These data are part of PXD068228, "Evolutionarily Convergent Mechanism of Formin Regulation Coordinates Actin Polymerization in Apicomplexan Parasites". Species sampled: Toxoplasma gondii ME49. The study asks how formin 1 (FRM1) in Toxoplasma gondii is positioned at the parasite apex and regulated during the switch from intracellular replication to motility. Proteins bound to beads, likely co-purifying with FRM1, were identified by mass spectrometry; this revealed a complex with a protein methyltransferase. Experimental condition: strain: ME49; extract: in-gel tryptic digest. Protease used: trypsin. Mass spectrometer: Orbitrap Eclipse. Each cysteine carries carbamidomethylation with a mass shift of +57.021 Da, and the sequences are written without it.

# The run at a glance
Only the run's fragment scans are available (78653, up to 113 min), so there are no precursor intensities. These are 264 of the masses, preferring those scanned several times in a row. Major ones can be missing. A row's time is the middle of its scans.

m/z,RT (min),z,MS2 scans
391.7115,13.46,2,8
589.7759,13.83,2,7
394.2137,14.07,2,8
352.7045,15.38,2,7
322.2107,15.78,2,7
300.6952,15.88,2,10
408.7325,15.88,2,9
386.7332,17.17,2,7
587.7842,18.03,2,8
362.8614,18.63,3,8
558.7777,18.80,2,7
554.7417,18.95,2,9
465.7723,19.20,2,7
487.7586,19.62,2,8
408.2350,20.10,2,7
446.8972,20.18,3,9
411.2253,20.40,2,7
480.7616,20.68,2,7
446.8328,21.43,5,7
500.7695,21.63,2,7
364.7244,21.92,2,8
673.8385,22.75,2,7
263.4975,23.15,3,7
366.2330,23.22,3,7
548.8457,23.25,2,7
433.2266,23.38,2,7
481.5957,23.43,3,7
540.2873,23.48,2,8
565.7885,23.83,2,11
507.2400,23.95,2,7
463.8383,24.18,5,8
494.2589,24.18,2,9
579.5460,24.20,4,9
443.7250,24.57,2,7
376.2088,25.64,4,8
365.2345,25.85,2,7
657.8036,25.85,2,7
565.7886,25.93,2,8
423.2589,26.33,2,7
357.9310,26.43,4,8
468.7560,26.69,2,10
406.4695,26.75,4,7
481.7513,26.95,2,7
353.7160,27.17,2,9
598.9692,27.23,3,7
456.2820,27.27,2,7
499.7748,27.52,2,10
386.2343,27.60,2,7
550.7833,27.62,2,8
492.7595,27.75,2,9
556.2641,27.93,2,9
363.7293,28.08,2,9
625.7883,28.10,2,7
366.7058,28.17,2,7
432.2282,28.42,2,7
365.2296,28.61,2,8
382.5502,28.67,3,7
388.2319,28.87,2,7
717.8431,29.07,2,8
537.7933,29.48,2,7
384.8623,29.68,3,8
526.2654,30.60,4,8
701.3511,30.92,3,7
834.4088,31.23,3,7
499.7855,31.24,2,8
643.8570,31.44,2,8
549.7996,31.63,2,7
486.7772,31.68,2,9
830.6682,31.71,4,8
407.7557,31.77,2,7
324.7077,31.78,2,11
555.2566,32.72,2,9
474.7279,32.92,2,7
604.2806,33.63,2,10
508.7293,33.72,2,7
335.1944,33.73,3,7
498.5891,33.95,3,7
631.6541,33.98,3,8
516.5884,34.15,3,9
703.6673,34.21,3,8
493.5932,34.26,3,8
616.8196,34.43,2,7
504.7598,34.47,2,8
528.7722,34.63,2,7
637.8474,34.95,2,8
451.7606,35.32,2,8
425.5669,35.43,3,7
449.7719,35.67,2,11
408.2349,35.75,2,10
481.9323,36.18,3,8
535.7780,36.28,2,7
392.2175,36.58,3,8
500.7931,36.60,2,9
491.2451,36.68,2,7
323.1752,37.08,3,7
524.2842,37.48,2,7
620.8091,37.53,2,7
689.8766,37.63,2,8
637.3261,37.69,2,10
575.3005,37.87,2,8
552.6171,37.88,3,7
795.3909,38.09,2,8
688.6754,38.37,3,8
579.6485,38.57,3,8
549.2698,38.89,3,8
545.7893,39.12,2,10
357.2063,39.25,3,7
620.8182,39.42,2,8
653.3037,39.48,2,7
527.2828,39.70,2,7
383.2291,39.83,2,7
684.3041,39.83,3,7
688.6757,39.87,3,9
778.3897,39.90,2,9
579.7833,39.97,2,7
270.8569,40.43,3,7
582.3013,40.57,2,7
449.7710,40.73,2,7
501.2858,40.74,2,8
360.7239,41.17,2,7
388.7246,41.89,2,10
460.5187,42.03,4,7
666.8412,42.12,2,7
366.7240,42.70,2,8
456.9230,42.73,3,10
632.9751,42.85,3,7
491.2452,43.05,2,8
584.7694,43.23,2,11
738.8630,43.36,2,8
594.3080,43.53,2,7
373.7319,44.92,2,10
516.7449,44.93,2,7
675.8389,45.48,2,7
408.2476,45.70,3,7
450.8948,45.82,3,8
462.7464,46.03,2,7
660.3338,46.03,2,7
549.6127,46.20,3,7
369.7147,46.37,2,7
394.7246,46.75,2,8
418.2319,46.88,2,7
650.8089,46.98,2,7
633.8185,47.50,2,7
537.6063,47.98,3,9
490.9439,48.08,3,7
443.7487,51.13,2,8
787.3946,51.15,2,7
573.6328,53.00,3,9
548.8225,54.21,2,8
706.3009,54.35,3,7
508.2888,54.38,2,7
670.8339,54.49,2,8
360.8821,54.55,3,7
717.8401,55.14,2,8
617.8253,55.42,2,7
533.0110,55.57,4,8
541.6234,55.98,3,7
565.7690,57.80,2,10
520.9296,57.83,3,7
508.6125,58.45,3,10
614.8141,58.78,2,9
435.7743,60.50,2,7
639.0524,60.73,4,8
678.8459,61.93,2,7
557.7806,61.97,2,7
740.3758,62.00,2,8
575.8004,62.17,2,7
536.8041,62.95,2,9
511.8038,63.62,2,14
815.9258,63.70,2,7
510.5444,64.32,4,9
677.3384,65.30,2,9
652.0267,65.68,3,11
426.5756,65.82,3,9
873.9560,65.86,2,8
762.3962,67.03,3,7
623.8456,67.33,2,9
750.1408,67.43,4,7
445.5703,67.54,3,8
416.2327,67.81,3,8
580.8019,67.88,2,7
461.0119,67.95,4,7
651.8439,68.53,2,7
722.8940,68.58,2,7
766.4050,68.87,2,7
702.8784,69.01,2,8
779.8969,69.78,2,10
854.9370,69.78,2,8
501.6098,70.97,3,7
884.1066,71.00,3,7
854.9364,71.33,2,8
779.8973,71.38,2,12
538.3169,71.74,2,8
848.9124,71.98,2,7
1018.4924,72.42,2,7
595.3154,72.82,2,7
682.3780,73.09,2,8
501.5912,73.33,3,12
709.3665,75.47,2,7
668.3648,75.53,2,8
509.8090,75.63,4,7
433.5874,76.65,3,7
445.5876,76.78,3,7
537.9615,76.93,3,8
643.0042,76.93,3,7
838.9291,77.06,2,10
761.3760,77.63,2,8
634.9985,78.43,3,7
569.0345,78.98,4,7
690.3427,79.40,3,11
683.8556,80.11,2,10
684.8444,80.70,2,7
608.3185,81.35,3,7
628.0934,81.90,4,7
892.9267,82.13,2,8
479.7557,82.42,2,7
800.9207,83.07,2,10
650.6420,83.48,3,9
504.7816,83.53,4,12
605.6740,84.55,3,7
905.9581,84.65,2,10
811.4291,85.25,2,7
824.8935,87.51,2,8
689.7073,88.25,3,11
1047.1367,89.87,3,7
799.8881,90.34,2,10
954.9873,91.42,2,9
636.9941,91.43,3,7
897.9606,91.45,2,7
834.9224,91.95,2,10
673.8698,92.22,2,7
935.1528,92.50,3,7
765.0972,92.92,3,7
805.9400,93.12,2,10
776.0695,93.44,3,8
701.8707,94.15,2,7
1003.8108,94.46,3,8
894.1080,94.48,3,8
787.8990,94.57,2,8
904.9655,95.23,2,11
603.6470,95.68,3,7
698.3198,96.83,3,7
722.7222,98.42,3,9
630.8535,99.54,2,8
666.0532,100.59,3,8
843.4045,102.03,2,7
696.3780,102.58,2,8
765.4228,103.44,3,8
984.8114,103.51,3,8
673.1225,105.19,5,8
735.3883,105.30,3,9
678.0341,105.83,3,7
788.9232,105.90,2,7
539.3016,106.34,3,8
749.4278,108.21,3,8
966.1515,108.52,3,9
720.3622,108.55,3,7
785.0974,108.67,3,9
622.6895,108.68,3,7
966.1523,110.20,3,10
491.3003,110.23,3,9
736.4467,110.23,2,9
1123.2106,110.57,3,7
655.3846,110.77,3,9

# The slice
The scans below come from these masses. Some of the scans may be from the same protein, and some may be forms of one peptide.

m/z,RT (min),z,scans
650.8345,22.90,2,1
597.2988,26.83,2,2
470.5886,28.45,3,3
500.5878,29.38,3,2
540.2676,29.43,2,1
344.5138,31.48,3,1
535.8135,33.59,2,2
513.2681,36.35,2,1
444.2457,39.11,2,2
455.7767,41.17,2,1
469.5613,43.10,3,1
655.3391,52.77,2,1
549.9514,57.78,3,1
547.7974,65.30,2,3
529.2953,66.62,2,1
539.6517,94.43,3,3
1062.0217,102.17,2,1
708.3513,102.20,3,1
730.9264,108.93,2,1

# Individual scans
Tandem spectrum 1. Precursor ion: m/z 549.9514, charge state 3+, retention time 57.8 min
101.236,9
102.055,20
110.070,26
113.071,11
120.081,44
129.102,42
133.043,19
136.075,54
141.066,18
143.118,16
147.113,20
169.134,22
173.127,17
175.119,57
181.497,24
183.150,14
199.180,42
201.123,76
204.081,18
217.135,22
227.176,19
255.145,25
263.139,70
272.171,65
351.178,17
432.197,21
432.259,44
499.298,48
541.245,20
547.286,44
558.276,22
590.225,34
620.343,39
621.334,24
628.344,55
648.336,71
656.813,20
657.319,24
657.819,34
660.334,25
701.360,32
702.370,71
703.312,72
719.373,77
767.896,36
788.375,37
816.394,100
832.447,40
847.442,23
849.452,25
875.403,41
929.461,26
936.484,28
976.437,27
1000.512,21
Ions assigned:
175.12: y1 +R
432.26: y4 +VAS
547.29: y5 +D
648.34: y6 +T
719.37: y7 +A
832.45: y8 +L
590.23: b5
703.31: b6 +I
816.39: b7 +L
929.46: b8 +L
1000.51: b9 +A
701.36: y7-H2O
351.18: y7-H2O++
102.06: Imm-E
133.04: Imm-C(cam)
Top candidate: KGDCEILLATDVASR
Match probability: 0.99
Source protein: RNA helicase (TGME49_313240, S8EUA0)

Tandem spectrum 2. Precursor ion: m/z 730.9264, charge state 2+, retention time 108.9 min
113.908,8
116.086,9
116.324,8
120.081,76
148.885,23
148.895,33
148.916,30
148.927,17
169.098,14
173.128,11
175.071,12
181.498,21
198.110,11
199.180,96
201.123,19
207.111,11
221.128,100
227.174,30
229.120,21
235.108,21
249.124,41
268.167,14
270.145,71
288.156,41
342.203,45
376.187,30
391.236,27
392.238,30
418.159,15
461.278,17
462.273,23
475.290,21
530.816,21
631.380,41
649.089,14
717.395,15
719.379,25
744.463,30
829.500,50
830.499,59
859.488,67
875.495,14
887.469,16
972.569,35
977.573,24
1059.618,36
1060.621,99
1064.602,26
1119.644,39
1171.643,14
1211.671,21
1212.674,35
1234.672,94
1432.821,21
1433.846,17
Ions assigned:
475.29: y4
631.38: y6 +GV
744.46: y7 +L
859.49: y8 +D
972.57: y9 +L
1119.64: y10 +F
1234.67: y11 +D
227.17: b2 +LI
342.20: b3 +D
199.18: a2
376.19: int IDF
120.08: Imm-F
Top candidate: LIDFLDLGVTNLK
Match probability: 0.90
Source protein: RNA helicase (TGME49_313240, S8EUA0)

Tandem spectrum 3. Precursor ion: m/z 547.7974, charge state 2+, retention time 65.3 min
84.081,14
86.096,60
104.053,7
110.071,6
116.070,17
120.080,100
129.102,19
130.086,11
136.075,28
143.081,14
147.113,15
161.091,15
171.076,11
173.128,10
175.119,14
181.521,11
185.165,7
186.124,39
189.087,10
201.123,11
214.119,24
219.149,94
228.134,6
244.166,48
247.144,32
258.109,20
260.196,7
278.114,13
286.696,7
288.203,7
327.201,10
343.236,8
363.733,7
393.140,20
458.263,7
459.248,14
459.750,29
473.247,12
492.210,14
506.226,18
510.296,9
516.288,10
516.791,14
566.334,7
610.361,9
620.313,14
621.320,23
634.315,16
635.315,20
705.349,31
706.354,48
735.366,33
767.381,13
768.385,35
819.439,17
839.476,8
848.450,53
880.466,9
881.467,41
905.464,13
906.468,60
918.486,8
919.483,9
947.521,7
Ions assigned:
147.11: y1 +K
244.17: y2 +P
343.24: y3 +V
458.26: y4 +D
621.32: y5 +Y
735.37: y6 +N
848.45: y7 +I
947.52: y8 +V
247.14: b2 +FV
129.10: y1-H2O
130.09: y1-NH3
620.31: b5-NH3
219.15: a2
228.13: int IN
278.11: int NY
327.20: int VIN
393.14: int NYD
492.21: int NYDV
506.23: int INYD
84.08: Imm-K-NH3
86.10: Imm-L/I
120.08: Imm-F
136.08: Imm-Y
Top candidate: FVINYDVPK
Match probability: 0.99
Source protein: RNA helicase (TGME49_313240, S8EUA0)

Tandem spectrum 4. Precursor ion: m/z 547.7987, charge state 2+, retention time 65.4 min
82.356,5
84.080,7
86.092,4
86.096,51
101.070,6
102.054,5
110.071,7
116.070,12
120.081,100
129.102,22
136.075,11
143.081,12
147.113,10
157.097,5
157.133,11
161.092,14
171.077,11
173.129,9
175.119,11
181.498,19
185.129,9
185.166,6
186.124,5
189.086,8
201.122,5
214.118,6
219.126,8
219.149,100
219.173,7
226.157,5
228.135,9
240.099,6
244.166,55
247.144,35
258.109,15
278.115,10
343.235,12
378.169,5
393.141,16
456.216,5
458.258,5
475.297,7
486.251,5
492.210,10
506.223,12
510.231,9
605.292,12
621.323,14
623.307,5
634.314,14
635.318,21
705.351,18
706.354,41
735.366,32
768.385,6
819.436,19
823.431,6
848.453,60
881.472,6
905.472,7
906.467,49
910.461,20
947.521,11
Same precursor as scan 3 and at about the same time. Shared peaks include scan 3's y1, y2, y3, y4, y5, y6, y7 and y8.
Ions assigned:
147.11: y1 +K
244.17: y2 +P
343.24: y3 +V
458.26: y4 +D
621.32: y5 +Y
735.37: y6 +N
848.45: y7 +I
947.52: y8 +V
247.14: b2 +FV
129.10: y1-H2O
226.16: y2-H2O
219.15: a2
228.14: int IN
278.12: int NY
393.14: int NYD
492.21: int NYDV
506.22: int INYD
84.08: Imm-K-NH3
86.10: Imm-L/I
120.08: Imm-F
136.08: Imm-Y
Top candidate: FVINYDVPK
Match probability: 0.99
Source protein: RNA helicase (TGME49_313240, S8EUA0)

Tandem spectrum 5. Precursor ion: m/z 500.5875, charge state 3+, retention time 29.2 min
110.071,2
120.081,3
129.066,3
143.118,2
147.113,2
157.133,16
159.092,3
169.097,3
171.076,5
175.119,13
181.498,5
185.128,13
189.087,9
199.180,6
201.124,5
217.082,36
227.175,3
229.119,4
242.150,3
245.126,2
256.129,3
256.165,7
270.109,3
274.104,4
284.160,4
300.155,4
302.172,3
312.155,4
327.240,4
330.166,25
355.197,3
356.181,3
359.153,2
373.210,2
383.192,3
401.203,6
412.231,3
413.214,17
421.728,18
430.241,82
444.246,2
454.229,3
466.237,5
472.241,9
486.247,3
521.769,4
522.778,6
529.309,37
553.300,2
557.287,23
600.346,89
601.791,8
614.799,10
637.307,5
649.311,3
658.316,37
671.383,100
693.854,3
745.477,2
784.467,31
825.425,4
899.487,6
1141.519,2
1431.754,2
Ions assigned:
175.12: y1 +R
421.73: y7++
486.25: y8++ +E
521.77: y9++ +A
557.29: y10++ +A
614.80: y11++ +D
185.13: b2 +AL
825.43: y7-NH3
413.21: y7-NH3++
649.31: y12-H2O++
157.13: a2
274.10: int SDA
Top candidate: ALSDAAEPGLREDR
Match probability: 0.99
Source protein: Eukaryotic translation initiation factor 2A (TGME49_204160, S8GDZ2)

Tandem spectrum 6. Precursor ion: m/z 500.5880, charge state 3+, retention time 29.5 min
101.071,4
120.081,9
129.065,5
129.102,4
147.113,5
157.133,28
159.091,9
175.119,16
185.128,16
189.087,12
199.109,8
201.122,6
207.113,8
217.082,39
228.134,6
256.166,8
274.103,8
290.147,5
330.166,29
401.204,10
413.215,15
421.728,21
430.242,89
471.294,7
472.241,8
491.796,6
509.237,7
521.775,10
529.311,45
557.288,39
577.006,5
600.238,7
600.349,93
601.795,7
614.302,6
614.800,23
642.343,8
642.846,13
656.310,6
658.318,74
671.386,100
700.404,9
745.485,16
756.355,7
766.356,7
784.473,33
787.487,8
The same precursor as scan 5 and at about the same time. Recurring here: that scan's b2, y1, y7++, y10++ and y11++.
Ions assigned:
175.12: y1 +R
290.15: y2 +D
421.73: y7++
557.29: y10++ +AAE
614.80: y11++ +D
658.32: y12++ +S
185.13: b2 +AL
413.22: y7-NH3++
157.13: a2
274.10: int SDA
Top candidate: ALSDAAEPGLREDR
Match probability: 0.99
Source protein: Eukaryotic translation initiation factor 2A (TGME49_204160, S8GDZ2)

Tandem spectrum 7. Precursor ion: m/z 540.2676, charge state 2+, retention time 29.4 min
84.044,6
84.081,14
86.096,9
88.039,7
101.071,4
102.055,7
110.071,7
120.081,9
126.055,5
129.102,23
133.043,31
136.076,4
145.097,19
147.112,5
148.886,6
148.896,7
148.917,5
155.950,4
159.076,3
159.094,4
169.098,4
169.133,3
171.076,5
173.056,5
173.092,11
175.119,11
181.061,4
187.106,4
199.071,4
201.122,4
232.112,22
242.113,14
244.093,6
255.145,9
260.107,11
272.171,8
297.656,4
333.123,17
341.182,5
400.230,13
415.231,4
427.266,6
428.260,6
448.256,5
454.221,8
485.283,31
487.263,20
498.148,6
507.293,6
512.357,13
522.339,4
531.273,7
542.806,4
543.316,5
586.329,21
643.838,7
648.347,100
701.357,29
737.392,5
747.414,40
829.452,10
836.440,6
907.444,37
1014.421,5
Ions assigned:
175.12: y1 +R
272.17: y2 +P
428.26: y4 +GV
485.28: y5 +G
648.35: y6 +Y
747.41: y7 +V
907.44: y8 +C
454.22: y8++
173.09: b2 +TA
333.12: b3 +C
255.15: y2-NH3
145.10: a2
232.11: int CV-CO
260.11: int CV
133.04: Imm-C(cam)
136.08: Imm-Y
Top candidate: TACVYGGVPR
Match probability: 0.99
Source protein: RNA helicase (TGME49_313240, S8EUA0)

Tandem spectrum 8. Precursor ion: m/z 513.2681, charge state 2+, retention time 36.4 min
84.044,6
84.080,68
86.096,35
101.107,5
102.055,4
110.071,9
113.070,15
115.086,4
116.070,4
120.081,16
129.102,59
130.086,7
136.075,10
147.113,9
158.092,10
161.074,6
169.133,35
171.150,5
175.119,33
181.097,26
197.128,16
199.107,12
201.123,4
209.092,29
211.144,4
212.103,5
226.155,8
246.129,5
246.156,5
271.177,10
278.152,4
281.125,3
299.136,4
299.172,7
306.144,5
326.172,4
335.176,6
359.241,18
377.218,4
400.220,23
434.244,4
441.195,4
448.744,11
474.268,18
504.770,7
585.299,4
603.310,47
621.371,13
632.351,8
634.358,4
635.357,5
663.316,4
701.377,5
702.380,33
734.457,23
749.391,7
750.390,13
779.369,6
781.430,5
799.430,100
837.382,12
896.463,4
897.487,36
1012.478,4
Ions assigned:
175.12: y1 +R
246.16: y2 +A
359.24: y3 +L
474.27: y4 +D
603.31: y5 +E
702.38: y6 +V
799.43: y7 +P
400.22: y7++
448.74: y8++ +P
158.09: y1-NH3
585.30: y5-H2O
209.09: b2-H2O
306.14: b3-H2O
102.06: a1
199.11: a2
169.13: int PV-CO
197.13: int PV
326.17: int PVE
441.20: int PVED
84.04: Imm-E-H2O
86.10: Imm-L/I
Top candidate: EPPVEDLAR
Match probability: 0.99
Source protein: Eukaryotic translation initiation factor 2A (TGME49_204160, S8GDZ2)
Likely interfering peptide: KFDSIVGMK, charge 2, m/z 512.78; its peaks: y1 147.11, y2 278.15, y3 335.18, y4 434.24, y6 634.36, y7 749.39

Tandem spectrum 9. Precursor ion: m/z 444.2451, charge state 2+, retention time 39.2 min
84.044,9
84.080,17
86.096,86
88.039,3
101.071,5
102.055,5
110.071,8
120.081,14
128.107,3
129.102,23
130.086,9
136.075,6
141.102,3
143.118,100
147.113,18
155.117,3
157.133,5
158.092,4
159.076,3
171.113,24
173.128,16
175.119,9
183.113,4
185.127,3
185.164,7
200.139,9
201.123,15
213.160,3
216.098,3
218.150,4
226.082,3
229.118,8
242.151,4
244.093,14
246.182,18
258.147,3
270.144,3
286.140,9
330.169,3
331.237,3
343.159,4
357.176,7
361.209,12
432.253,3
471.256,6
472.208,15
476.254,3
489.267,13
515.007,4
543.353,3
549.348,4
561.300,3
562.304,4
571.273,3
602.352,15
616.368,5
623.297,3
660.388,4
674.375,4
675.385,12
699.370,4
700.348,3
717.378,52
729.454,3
Ions assigned:
147.11: y1 +K
246.18: y2 +V
361.21: y3 +D
489.27: y4 +Q
602.35: y5 +I
717.38: y6 +D
171.11: b2 +GL
286.14: b3 +D
129.10: y1-H2O
130.09: y1-NH3
471.26: y4-H2O
699.37: y6-H2O
700.35: y6-NH3
143.12: a2
258.15: a3
201.12: int LD-CO
216.10: int QD-CO
229.12: int LD
242.15: int IQ
244.09: int QD
343.16: int QDV
357.18: int DIQ
472.21: int DIQD
84.04: Imm-Q-NH3
84.08: Imm-K-NH3
86.10: Imm-L/I
88.04: Imm-D
101.07: Imm-Q
Top candidate: GLDIQDVK
Match probability: 0.99
Source protein: RNA helicase (TGME49_313240, S8EUA0)

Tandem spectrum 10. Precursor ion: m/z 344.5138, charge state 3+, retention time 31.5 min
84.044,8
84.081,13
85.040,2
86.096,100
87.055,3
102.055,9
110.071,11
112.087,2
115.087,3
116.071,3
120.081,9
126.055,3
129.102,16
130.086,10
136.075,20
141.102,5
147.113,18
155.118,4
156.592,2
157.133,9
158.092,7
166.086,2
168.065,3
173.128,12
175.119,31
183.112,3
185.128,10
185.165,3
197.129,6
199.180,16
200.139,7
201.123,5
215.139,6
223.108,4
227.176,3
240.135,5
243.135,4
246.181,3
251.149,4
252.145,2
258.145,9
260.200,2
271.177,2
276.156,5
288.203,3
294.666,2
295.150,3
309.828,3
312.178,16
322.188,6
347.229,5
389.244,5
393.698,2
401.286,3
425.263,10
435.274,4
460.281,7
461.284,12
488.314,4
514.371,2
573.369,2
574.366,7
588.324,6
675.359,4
Ions assigned:
175.12: y1 +R
312.18: y2 +H
156.59: y2++
425.26: y3 +I
588.32: y4 +Y
294.67: y4++
675.36: y5 +S
158.09: y1-NH3
295.15: y2-NH3
393.70: y6-H2O++
87.06: a1
200.14: a2
215.14: int IE-CO
243.14: int IE
251.15: int IH
84.04: Imm-E-H2O
86.10: Imm-L/I
102.06: Imm-E
110.07: Imm-H
112.09: Imm-R-NH3
136.08: Imm-Y
Top candidate: NIESYIHR
Match probability: 0.99
Source protein: RNA helicase (TGME49_313240, S8EUA0)

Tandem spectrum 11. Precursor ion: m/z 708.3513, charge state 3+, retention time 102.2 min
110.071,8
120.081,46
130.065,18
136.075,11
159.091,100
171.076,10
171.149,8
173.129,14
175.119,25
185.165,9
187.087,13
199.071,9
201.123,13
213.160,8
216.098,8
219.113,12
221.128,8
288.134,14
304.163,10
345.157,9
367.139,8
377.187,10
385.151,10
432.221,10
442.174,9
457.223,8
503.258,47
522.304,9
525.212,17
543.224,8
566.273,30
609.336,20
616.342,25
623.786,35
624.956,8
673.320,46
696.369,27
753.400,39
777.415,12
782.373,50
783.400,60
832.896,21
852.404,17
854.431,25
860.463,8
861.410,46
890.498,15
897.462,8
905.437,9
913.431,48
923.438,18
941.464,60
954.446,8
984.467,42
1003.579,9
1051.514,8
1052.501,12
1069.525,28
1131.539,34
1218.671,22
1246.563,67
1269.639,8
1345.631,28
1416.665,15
Ions assigned:
175.12: y1 +R
522.30: y4 +SLF
609.34: y5 +S
696.37: y6 +S
783.40: y7 +S
854.43: y8 +A
941.46: y9 +S
1069.53: y10 +Q
1269.64: y12 +SL
201.12: b2 +LS
1051.51: y10-H2O
1052.50: y10-NH3
173.13: a2
120.08: Imm-F
Top candidate: LSGSSFFQSLQSASSSSLFR
Match probability: 0.99
Source protein: Eukaryotic translation initiation factor 2A (TGME49_204160, S8GDZ2)
Likely interfering peptide: ESWGTFAVDFACHIAQER, charge 3, m/z 708.66; its peaks: y2 304.16, y3 432.22, y4 503.26, y5 616.34, y6 753.40, y7 913.43, y8 984.47, y9 1131.54, y10 1246.56, y11 1345.63, y12 1416.67

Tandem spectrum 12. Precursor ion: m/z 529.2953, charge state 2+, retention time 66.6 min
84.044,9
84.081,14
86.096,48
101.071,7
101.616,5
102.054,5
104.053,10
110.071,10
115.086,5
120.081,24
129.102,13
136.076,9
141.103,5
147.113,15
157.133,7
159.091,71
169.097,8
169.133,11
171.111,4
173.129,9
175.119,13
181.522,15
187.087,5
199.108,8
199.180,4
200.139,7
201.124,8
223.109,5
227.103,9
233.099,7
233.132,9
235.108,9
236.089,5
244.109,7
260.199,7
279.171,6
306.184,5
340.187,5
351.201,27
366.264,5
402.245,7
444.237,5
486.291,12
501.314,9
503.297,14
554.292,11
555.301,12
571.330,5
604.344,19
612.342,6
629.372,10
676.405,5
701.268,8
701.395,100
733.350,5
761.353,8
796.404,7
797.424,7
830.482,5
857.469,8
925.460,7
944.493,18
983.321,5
Ions assigned:
175.12: y1 +R
503.30: y5
604.34: y6 +T
701.40: y7 +P
351.20: y7++
444.24: y8++ +W
944.49: y9 +G
171.11: b2 +IG
555.30: b5 +WPT
173.13: int LS-CO
199.11: int PT
201.12: int LS
244.11: int GW
86.10: Imm-L/I
159.09: Imm-W
Top candidate: IGWPTALSGR
Match probability: 0.99
Source protein: RNA helicase (TGME49_313240, S8EUA0)

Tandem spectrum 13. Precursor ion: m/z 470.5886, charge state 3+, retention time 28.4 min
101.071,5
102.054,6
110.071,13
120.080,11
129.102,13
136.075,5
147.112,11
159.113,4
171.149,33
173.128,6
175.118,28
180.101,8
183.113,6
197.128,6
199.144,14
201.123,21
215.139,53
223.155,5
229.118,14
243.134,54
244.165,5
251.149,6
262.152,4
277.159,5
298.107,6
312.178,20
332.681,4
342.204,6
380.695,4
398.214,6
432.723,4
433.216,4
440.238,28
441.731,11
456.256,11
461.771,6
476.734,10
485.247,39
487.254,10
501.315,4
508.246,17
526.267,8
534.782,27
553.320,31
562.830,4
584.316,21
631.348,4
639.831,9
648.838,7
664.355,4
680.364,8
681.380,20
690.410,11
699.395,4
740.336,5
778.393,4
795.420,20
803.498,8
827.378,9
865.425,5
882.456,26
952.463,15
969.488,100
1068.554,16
Ions assigned:
175.12: y1 +R
312.18: y2 +H
440.24: y3 +Q
553.32: y4 +L
681.38: y5 +Q
795.42: y6 +N
398.21: y6++
882.46: y7 +S
441.73: y7++
969.49: y8 +S
485.25: y8++
1068.55: y9 +V
534.78: y9++
584.32: y10++ +V
648.84: y11++ +E
243.13: b2 +IE
342.20: b3 +V
664.36: y5-NH3
332.68: y5-NH3++
778.39: y6-NH3
865.43: y7-NH3
432.72: y7-H2O++
433.22: y7-NH3++
952.46: y8-NH3
476.73: y8-NH3++
526.27: y9-NH3++
639.83: y11-H2O++
215.14: a2
171.15: int VV-CO
199.14: int VV
201.12: int EV-CO
229.12: int EV
101.07: Imm-Q
102.05: Imm-E
110.07: Imm-H
Top candidate: IEVVSSNQLQHR
Match probability: 0.99
Source protein: RNA helicase (TGME49_313240, S8EUA0)

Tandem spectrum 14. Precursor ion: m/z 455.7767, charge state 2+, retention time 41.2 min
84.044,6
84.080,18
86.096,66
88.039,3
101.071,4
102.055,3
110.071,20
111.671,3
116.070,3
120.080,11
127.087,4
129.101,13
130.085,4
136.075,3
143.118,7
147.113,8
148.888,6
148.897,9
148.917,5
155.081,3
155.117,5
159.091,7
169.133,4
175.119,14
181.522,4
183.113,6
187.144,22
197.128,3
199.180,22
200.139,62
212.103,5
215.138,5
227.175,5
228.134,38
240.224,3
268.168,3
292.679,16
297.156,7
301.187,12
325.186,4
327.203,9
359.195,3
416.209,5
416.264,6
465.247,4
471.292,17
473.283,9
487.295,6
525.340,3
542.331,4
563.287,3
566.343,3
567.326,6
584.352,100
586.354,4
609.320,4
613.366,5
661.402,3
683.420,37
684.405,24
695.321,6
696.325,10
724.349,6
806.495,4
Ions assigned:
175.12: y1 +R
416.26: y4 +GAL
487.30: y5 +A
584.35: y6 +P
292.68: y6++
683.42: y7 +V
228.13: b2 +NI
327.20: b3 +V
567.33: y6-NH3
200.14: a2
169.13: int VP-CO
197.13: int VP
268.17: int VPA
297.16: int PAGA
325.19: int VPAG
86.10: Imm-L/I
Top candidate: NIVPAGALR
Match probability: 0.99
Source protein: Eukaryotic translation initiation factor 2A (TGME49_204160, S8GDZ2)

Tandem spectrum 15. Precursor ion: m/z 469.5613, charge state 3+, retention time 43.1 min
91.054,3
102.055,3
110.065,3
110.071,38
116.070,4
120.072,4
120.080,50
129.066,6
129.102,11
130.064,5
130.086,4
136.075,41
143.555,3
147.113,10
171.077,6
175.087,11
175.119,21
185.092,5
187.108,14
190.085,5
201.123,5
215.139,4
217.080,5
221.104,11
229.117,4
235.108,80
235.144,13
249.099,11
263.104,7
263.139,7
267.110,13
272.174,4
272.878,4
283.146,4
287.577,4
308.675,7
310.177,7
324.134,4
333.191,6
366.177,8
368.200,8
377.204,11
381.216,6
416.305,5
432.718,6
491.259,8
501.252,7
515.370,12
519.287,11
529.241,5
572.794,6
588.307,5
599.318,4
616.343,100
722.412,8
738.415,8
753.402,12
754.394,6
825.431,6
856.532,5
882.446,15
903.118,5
Ions assigned:
175.12: y1 +R
333.19: y3 +AS
519.29: y5 +SV
616.34: y6 +P
308.68: y6++
753.40: y7 +H
377.20: y7++
882.45: y8 +E
491.26: y9++ +V
572.79: y10++ +Y
263.10: b2 +DF
599.32: y6-NH3
368.20: y7-H2O++
432.72: y8-H2O++
235.11: a2
185.09: int PS
187.11: int SV
201.12: int VE-CO
229.12: int VE
235.14: int YV-CO
249.10: int EH-H2O
263.14: int YV
267.11: int EH
366.18: int VEH
529.24: int YVEH
102.06: Imm-E
110.07: Imm-H
120.08: Imm-F
136.08: Imm-Y
Top candidate: DFYVEHPSVASR
Match probability: 0.99
Source protein: RNA helicase (TGME49_313240, S8EUA0)

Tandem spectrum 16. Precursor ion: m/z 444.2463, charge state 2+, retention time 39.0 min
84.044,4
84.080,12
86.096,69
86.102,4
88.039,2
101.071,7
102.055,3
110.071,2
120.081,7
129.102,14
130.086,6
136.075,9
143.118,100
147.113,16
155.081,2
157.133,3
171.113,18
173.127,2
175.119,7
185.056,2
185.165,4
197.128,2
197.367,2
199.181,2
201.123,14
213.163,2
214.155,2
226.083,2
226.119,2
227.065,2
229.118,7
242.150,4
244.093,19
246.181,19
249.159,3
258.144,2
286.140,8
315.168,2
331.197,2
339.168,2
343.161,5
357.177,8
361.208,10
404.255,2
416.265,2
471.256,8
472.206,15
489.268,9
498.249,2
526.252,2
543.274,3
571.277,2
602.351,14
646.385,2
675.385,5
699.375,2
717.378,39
Same precursor as scan 9 and at about the same time. Recurring here: scan 9's b2, b3, y1, y2, y3, y4, y5 and y6.
Ions assigned:
147.11: y1 +K
246.18: y2 +V
361.21: y3 +D
489.27: y4 +Q
602.35: y5 +I
717.38: y6 +D
171.11: b2 +GL
286.14: b3 +D
129.10: y1-H2O
130.09: y1-NH3
471.26: y4-H2O
143.12: a2
258.14: a3
201.12: int LD-CO
214.16: int IQ-CO
229.12: int LD
242.15: int IQ
244.09: int QD
343.16: int QDV
357.18: int DIQ
472.21: int DIQD
84.04: Imm-Q-NH3
84.08: Imm-K-NH3
86.10: Imm-L/I
88.04: Imm-D
101.07: Imm-Q
Top candidate: GLDIQDVK
Match probability: 0.99
Source protein: RNA helicase (TGME49_313240, S8EUA0)

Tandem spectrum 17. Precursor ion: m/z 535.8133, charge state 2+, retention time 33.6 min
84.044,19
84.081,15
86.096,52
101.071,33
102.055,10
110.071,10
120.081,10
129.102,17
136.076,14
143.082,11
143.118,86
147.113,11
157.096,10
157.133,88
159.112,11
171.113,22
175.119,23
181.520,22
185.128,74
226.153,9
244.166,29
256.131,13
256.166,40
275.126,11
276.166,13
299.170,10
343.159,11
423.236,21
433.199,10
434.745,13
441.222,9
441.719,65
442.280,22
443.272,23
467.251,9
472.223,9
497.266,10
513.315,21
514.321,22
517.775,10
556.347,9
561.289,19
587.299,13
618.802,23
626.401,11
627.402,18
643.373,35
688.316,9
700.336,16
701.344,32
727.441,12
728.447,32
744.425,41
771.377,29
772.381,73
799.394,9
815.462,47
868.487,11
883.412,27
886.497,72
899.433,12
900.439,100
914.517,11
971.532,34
Ions assigned:
147.11: y1 +K
244.17: y2 +P
556.35: y5 +LAQ
643.37: y6 +S
744.43: y7 +T
815.46: y8 +A
886.50: y9 +A
185.13: b2 +AL
256.17: b3 +A
129.10: y1-H2O
226.15: y2-H2O
868.49: y9-H2O
434.75: y9-H2O++
497.27: b6-H2O
157.13: a2
84.04: Imm-Q-NH3
84.08: Imm-K-NH3
86.10: Imm-L/I
101.07: Imm-Q
Top candidate: ALAATSLAQPK
Match probability: 0.99
Source protein: Eukaryotic translation initiation factor 2A (TGME49_204160, S8GDZ2)
Likely interfering peptide: AVQANYFTR, charge 2, m/z 535.28; its peaks: b2 171.11, y1 175.12, y2 276.17, b3 299.17, y3 423.24, y5 700.34, y6 771.38, y7 899.43

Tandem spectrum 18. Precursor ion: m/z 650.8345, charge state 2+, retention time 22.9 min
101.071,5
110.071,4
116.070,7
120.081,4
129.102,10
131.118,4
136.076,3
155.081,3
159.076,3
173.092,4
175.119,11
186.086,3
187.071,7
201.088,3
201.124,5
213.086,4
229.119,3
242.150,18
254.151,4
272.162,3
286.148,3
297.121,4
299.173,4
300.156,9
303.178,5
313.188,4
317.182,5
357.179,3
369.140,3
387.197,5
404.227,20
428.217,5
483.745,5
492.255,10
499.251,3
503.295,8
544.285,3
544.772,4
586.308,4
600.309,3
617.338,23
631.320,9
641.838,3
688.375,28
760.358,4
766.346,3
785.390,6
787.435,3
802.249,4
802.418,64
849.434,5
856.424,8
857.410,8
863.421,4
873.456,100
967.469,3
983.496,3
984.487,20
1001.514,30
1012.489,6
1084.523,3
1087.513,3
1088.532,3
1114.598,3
Ions assigned:
175.12: y1 +R
303.18: y2 +Q
404.23: y3 +T
503.30: y4 +V
617.34: y5 +N
688.38: y6 +A
802.42: y7 +N
873.46: y8 +A
1001.51: y9 +Q
1114.60: y10 +L
187.07: b2 +AD
300.16: b3 +L
428.22: b4 +Q
499.25: b5 +A
286.15: y2-NH3
387.20: y3-NH3
600.31: y5-NH3
785.39: y7-NH3
856.42: y8-NH3
983.50: y9-H2O
984.49: y9-NH3
492.26: y9-H2O++
159.08: a2
272.16: a3
186.09: int AN
201.12: int VT
229.12: int DL
242.15: int LQ
313.19: int LQA
357.18: int DLQ
101.07: Imm-Q
Top candidate: ADLQANANVTQR
Match probability: 0.99
Source protein: RNA helicase (TGME49_313240, S8EUA0)

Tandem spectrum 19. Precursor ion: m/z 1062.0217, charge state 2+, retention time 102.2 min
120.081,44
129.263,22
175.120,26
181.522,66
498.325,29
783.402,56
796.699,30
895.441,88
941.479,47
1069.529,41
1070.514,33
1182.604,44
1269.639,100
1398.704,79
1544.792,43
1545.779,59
Same neutral mass as scan 11, in a different charge state and at about the same time. Recurring here: scan 11's y1, y7, y9, y10 and y12.
Ions assigned:
175.12: y1 +R
783.40: y7
941.48: y9 +SA
1069.53: y10 +Q
1182.60: y11 +L
1269.64: y12 +S
1544.79: y14 +FQ
120.08: Imm-F
Top candidate: LSGSSFFQSLQSASSSSLFR
Match probability: 0.90
Source protein: Eukaryotic translation initiation factor 2A (TGME49_204160, S8GDZ2)

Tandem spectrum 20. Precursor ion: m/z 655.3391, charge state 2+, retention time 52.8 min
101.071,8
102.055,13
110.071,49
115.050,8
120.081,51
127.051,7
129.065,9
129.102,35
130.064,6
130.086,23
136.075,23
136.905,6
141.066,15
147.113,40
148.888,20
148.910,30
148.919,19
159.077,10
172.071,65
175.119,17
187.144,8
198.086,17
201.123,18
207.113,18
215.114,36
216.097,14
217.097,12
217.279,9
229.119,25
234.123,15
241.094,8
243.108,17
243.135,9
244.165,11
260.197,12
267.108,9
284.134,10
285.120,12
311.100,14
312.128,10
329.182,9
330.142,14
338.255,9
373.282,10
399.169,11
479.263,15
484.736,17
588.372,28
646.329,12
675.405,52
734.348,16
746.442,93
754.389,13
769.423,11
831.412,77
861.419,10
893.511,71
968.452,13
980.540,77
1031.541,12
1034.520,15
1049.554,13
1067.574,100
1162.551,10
Ions assigned:
147.11: y1 +K
260.20: y2 +L
373.28: y3 +L
588.37: y5 +SQ
675.41: y6 +S
746.44: y7 +A
893.51: y8 +F
980.54: y9 +S
1067.57: y10 +S
115.05: b2 +GG
172.07: b3 +G
243.11: b4 +A
330.14: b5 +S
129.10: y1-H2O
130.09: y1-NH3
1049.55: y10-H2O
312.13: b5-H2O
215.11: a4
646.33: precursor-H2O++
129.07: int GA
141.07: int AS-H2O
159.08: int AS
198.09: int SQ-H2O
216.10: int SQ
329.18: int SQL
101.07: Imm-Q
120.08: Imm-F
Top candidate: GGGASSFASSQLLK
Match probability: 0.99
Source protein: Eukaryotic translation initiation factor 2A (TGME49_204160, S8GDZ2)

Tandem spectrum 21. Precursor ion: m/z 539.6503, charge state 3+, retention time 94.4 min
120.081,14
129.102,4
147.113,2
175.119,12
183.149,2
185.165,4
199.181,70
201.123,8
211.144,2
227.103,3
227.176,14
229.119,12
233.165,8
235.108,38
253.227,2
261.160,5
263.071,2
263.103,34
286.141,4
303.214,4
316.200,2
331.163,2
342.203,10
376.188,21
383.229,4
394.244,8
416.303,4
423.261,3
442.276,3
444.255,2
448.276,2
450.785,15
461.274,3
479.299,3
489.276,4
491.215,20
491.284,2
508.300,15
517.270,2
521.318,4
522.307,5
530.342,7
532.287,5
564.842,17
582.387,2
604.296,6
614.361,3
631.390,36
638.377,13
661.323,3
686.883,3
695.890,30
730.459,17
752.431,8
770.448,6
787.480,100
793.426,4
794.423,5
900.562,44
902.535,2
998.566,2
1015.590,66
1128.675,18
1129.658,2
Relative to scan 2, this peptide measures about 156.09 Da heavier. The peaks in common include scan 2's b2 and b3. Shifted by that mass: scan 2's y4 to 631.39 (y5 here), y6 to 787.48 (y7 here), y7 to 900.56 (y8 here), y8 to 1015.59 (y9 here), y9 to 1128.68 (y10 here).
Ions assigned:
175.12: y1 +R
303.21: y2 +K
416.30: y3 +L
530.34: y4 +N
631.39: y5 +T
316.20: y5++
730.46: y6 +V
787.48: y7 +G
394.24: y7++
900.56: y8 +L
450.79: y8++
1015.59: y9 +D
508.30: y9++
1128.68: y10 +L
564.84: y10++
638.38: y11++ +F
695.89: y12++ +D
752.43: y13++ +I
227.18: b2 +LI
342.20: b3 +D
489.28: b4 +F
614.36: y5-NH3
770.45: y7-NH3
442.28: y8-NH3++
998.57: y9-NH3
686.88: y12-H2O++
199.18: a2
461.27: a4
201.12: int VT
229.12: int ID
233.17: int FL-CO
235.11: int DF-CO
261.16: int FL
263.10: int DF
286.14: int DLG
376.19: int IDF
491.22: int DFLD
120.08: Imm-F
Top candidate: LIDFLDLGVTNLKR
Match probability: 0.99
Source protein: RNA helicase (TGME49_313240, S8EUA0)

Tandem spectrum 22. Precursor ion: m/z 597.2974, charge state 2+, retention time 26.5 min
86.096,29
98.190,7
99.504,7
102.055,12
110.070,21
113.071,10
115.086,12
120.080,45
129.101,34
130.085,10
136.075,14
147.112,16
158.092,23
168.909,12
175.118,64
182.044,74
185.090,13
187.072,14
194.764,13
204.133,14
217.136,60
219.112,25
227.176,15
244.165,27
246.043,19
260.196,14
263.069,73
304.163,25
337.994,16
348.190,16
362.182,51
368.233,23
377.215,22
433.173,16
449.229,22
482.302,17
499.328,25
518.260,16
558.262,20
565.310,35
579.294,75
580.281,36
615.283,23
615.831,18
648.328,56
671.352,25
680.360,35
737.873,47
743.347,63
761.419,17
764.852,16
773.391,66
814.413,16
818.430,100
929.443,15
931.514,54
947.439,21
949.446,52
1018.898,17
Ions assigned:
147.11: y1 +K
204.13: y2 +G
348.19: y4 +GS
449.23: y5 +T
648.33: y7 +AQ
761.42: y8 +I
818.43: y9 +G
931.51: y10 +I
263.07: b2 +DM(+15.99)
433.17: b4 +IG
129.10: y1-H2O
130.09: y1-NH3
86.10: Imm-L/I
Top candidate: DM(+15.99)IGIAQTGSGK
Match probability: 0.99
Source protein: RNA helicase (TGME49_313240, S8EUA0)

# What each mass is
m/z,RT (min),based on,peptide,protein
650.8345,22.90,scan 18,ADLQANANVTQR,RNA helicase (S8EUA0)
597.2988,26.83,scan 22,DM(+15.99)IGIAQTGSGK,RNA helicase (S8EUA0)
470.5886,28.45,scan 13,IEVVSSNQLQHR,RNA helicase (S8EUA0)
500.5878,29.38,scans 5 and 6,ALSDAAEPGLREDR,Eukaryotic translation initiation factor 2A (S8GDZ2)
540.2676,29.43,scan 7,TACVYGGVPR,RNA helicase (S8EUA0)
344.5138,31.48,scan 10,NIESYIHR,RNA helicase (S8EUA0)
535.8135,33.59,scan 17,ALAATSLAQPK,Eukaryotic translation initiation factor 2A (S8GDZ2)
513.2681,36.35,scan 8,EPPVEDLAR,Eukaryotic translation initiation factor 2A (S8GDZ2)
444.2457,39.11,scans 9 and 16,GLDIQDVK,RNA helicase (S8EUA0)
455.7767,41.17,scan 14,NIVPAGALR,Eukaryotic translation initiation factor 2A (S8GDZ2)
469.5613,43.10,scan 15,DFYVEHPSVASR,RNA helicase (S8EUA0)
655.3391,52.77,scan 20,GGGASSFASSQLLK,Eukaryotic translation initiation factor 2A (S8GDZ2)
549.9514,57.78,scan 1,KGDCEILLATDVASR,RNA helicase (S8EUA0)
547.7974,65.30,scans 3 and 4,FVINYDVPK,RNA helicase (S8EUA0)
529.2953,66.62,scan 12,IGWPTALSGR,RNA helicase (S8EUA0)
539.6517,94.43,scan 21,LIDFLDLGVTNLKR,RNA helicase (S8EUA0)
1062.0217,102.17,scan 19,LSGSSFFQSLQSASSSSLFR,Eukaryotic translation initiation factor 2A (S8GDZ2)
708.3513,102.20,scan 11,LSGSSFFQSLQSASSSSLFR,Eukaryotic translation initiation factor 2A (S8GDZ2)
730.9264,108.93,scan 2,LIDFLDLGVTNLK,RNA helicase (S8EUA0)

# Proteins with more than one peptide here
- Scans 1, 2, 3, 4, 7, 9, 10, 12, 13, 15, 16, 18, 21 and 22: 12 peptides of RNA helicase (TGME49_313240, S8EUA0). These scans cover residues 338-349, 405-426, 493-502, 523-536, 601-624 and 683-722 of its 784 residues.
- Scans 5, 6, 8, 11, 14, 17, 19 and 20: 6 peptides of Eukaryotic translation initiation factor 2A (TGME49_204160, S8GDZ2). These scans cover residues 173-183, 497-505, 917-930, 1000-1019, 1106-1114 and 1211-1224 of its 1821 residues.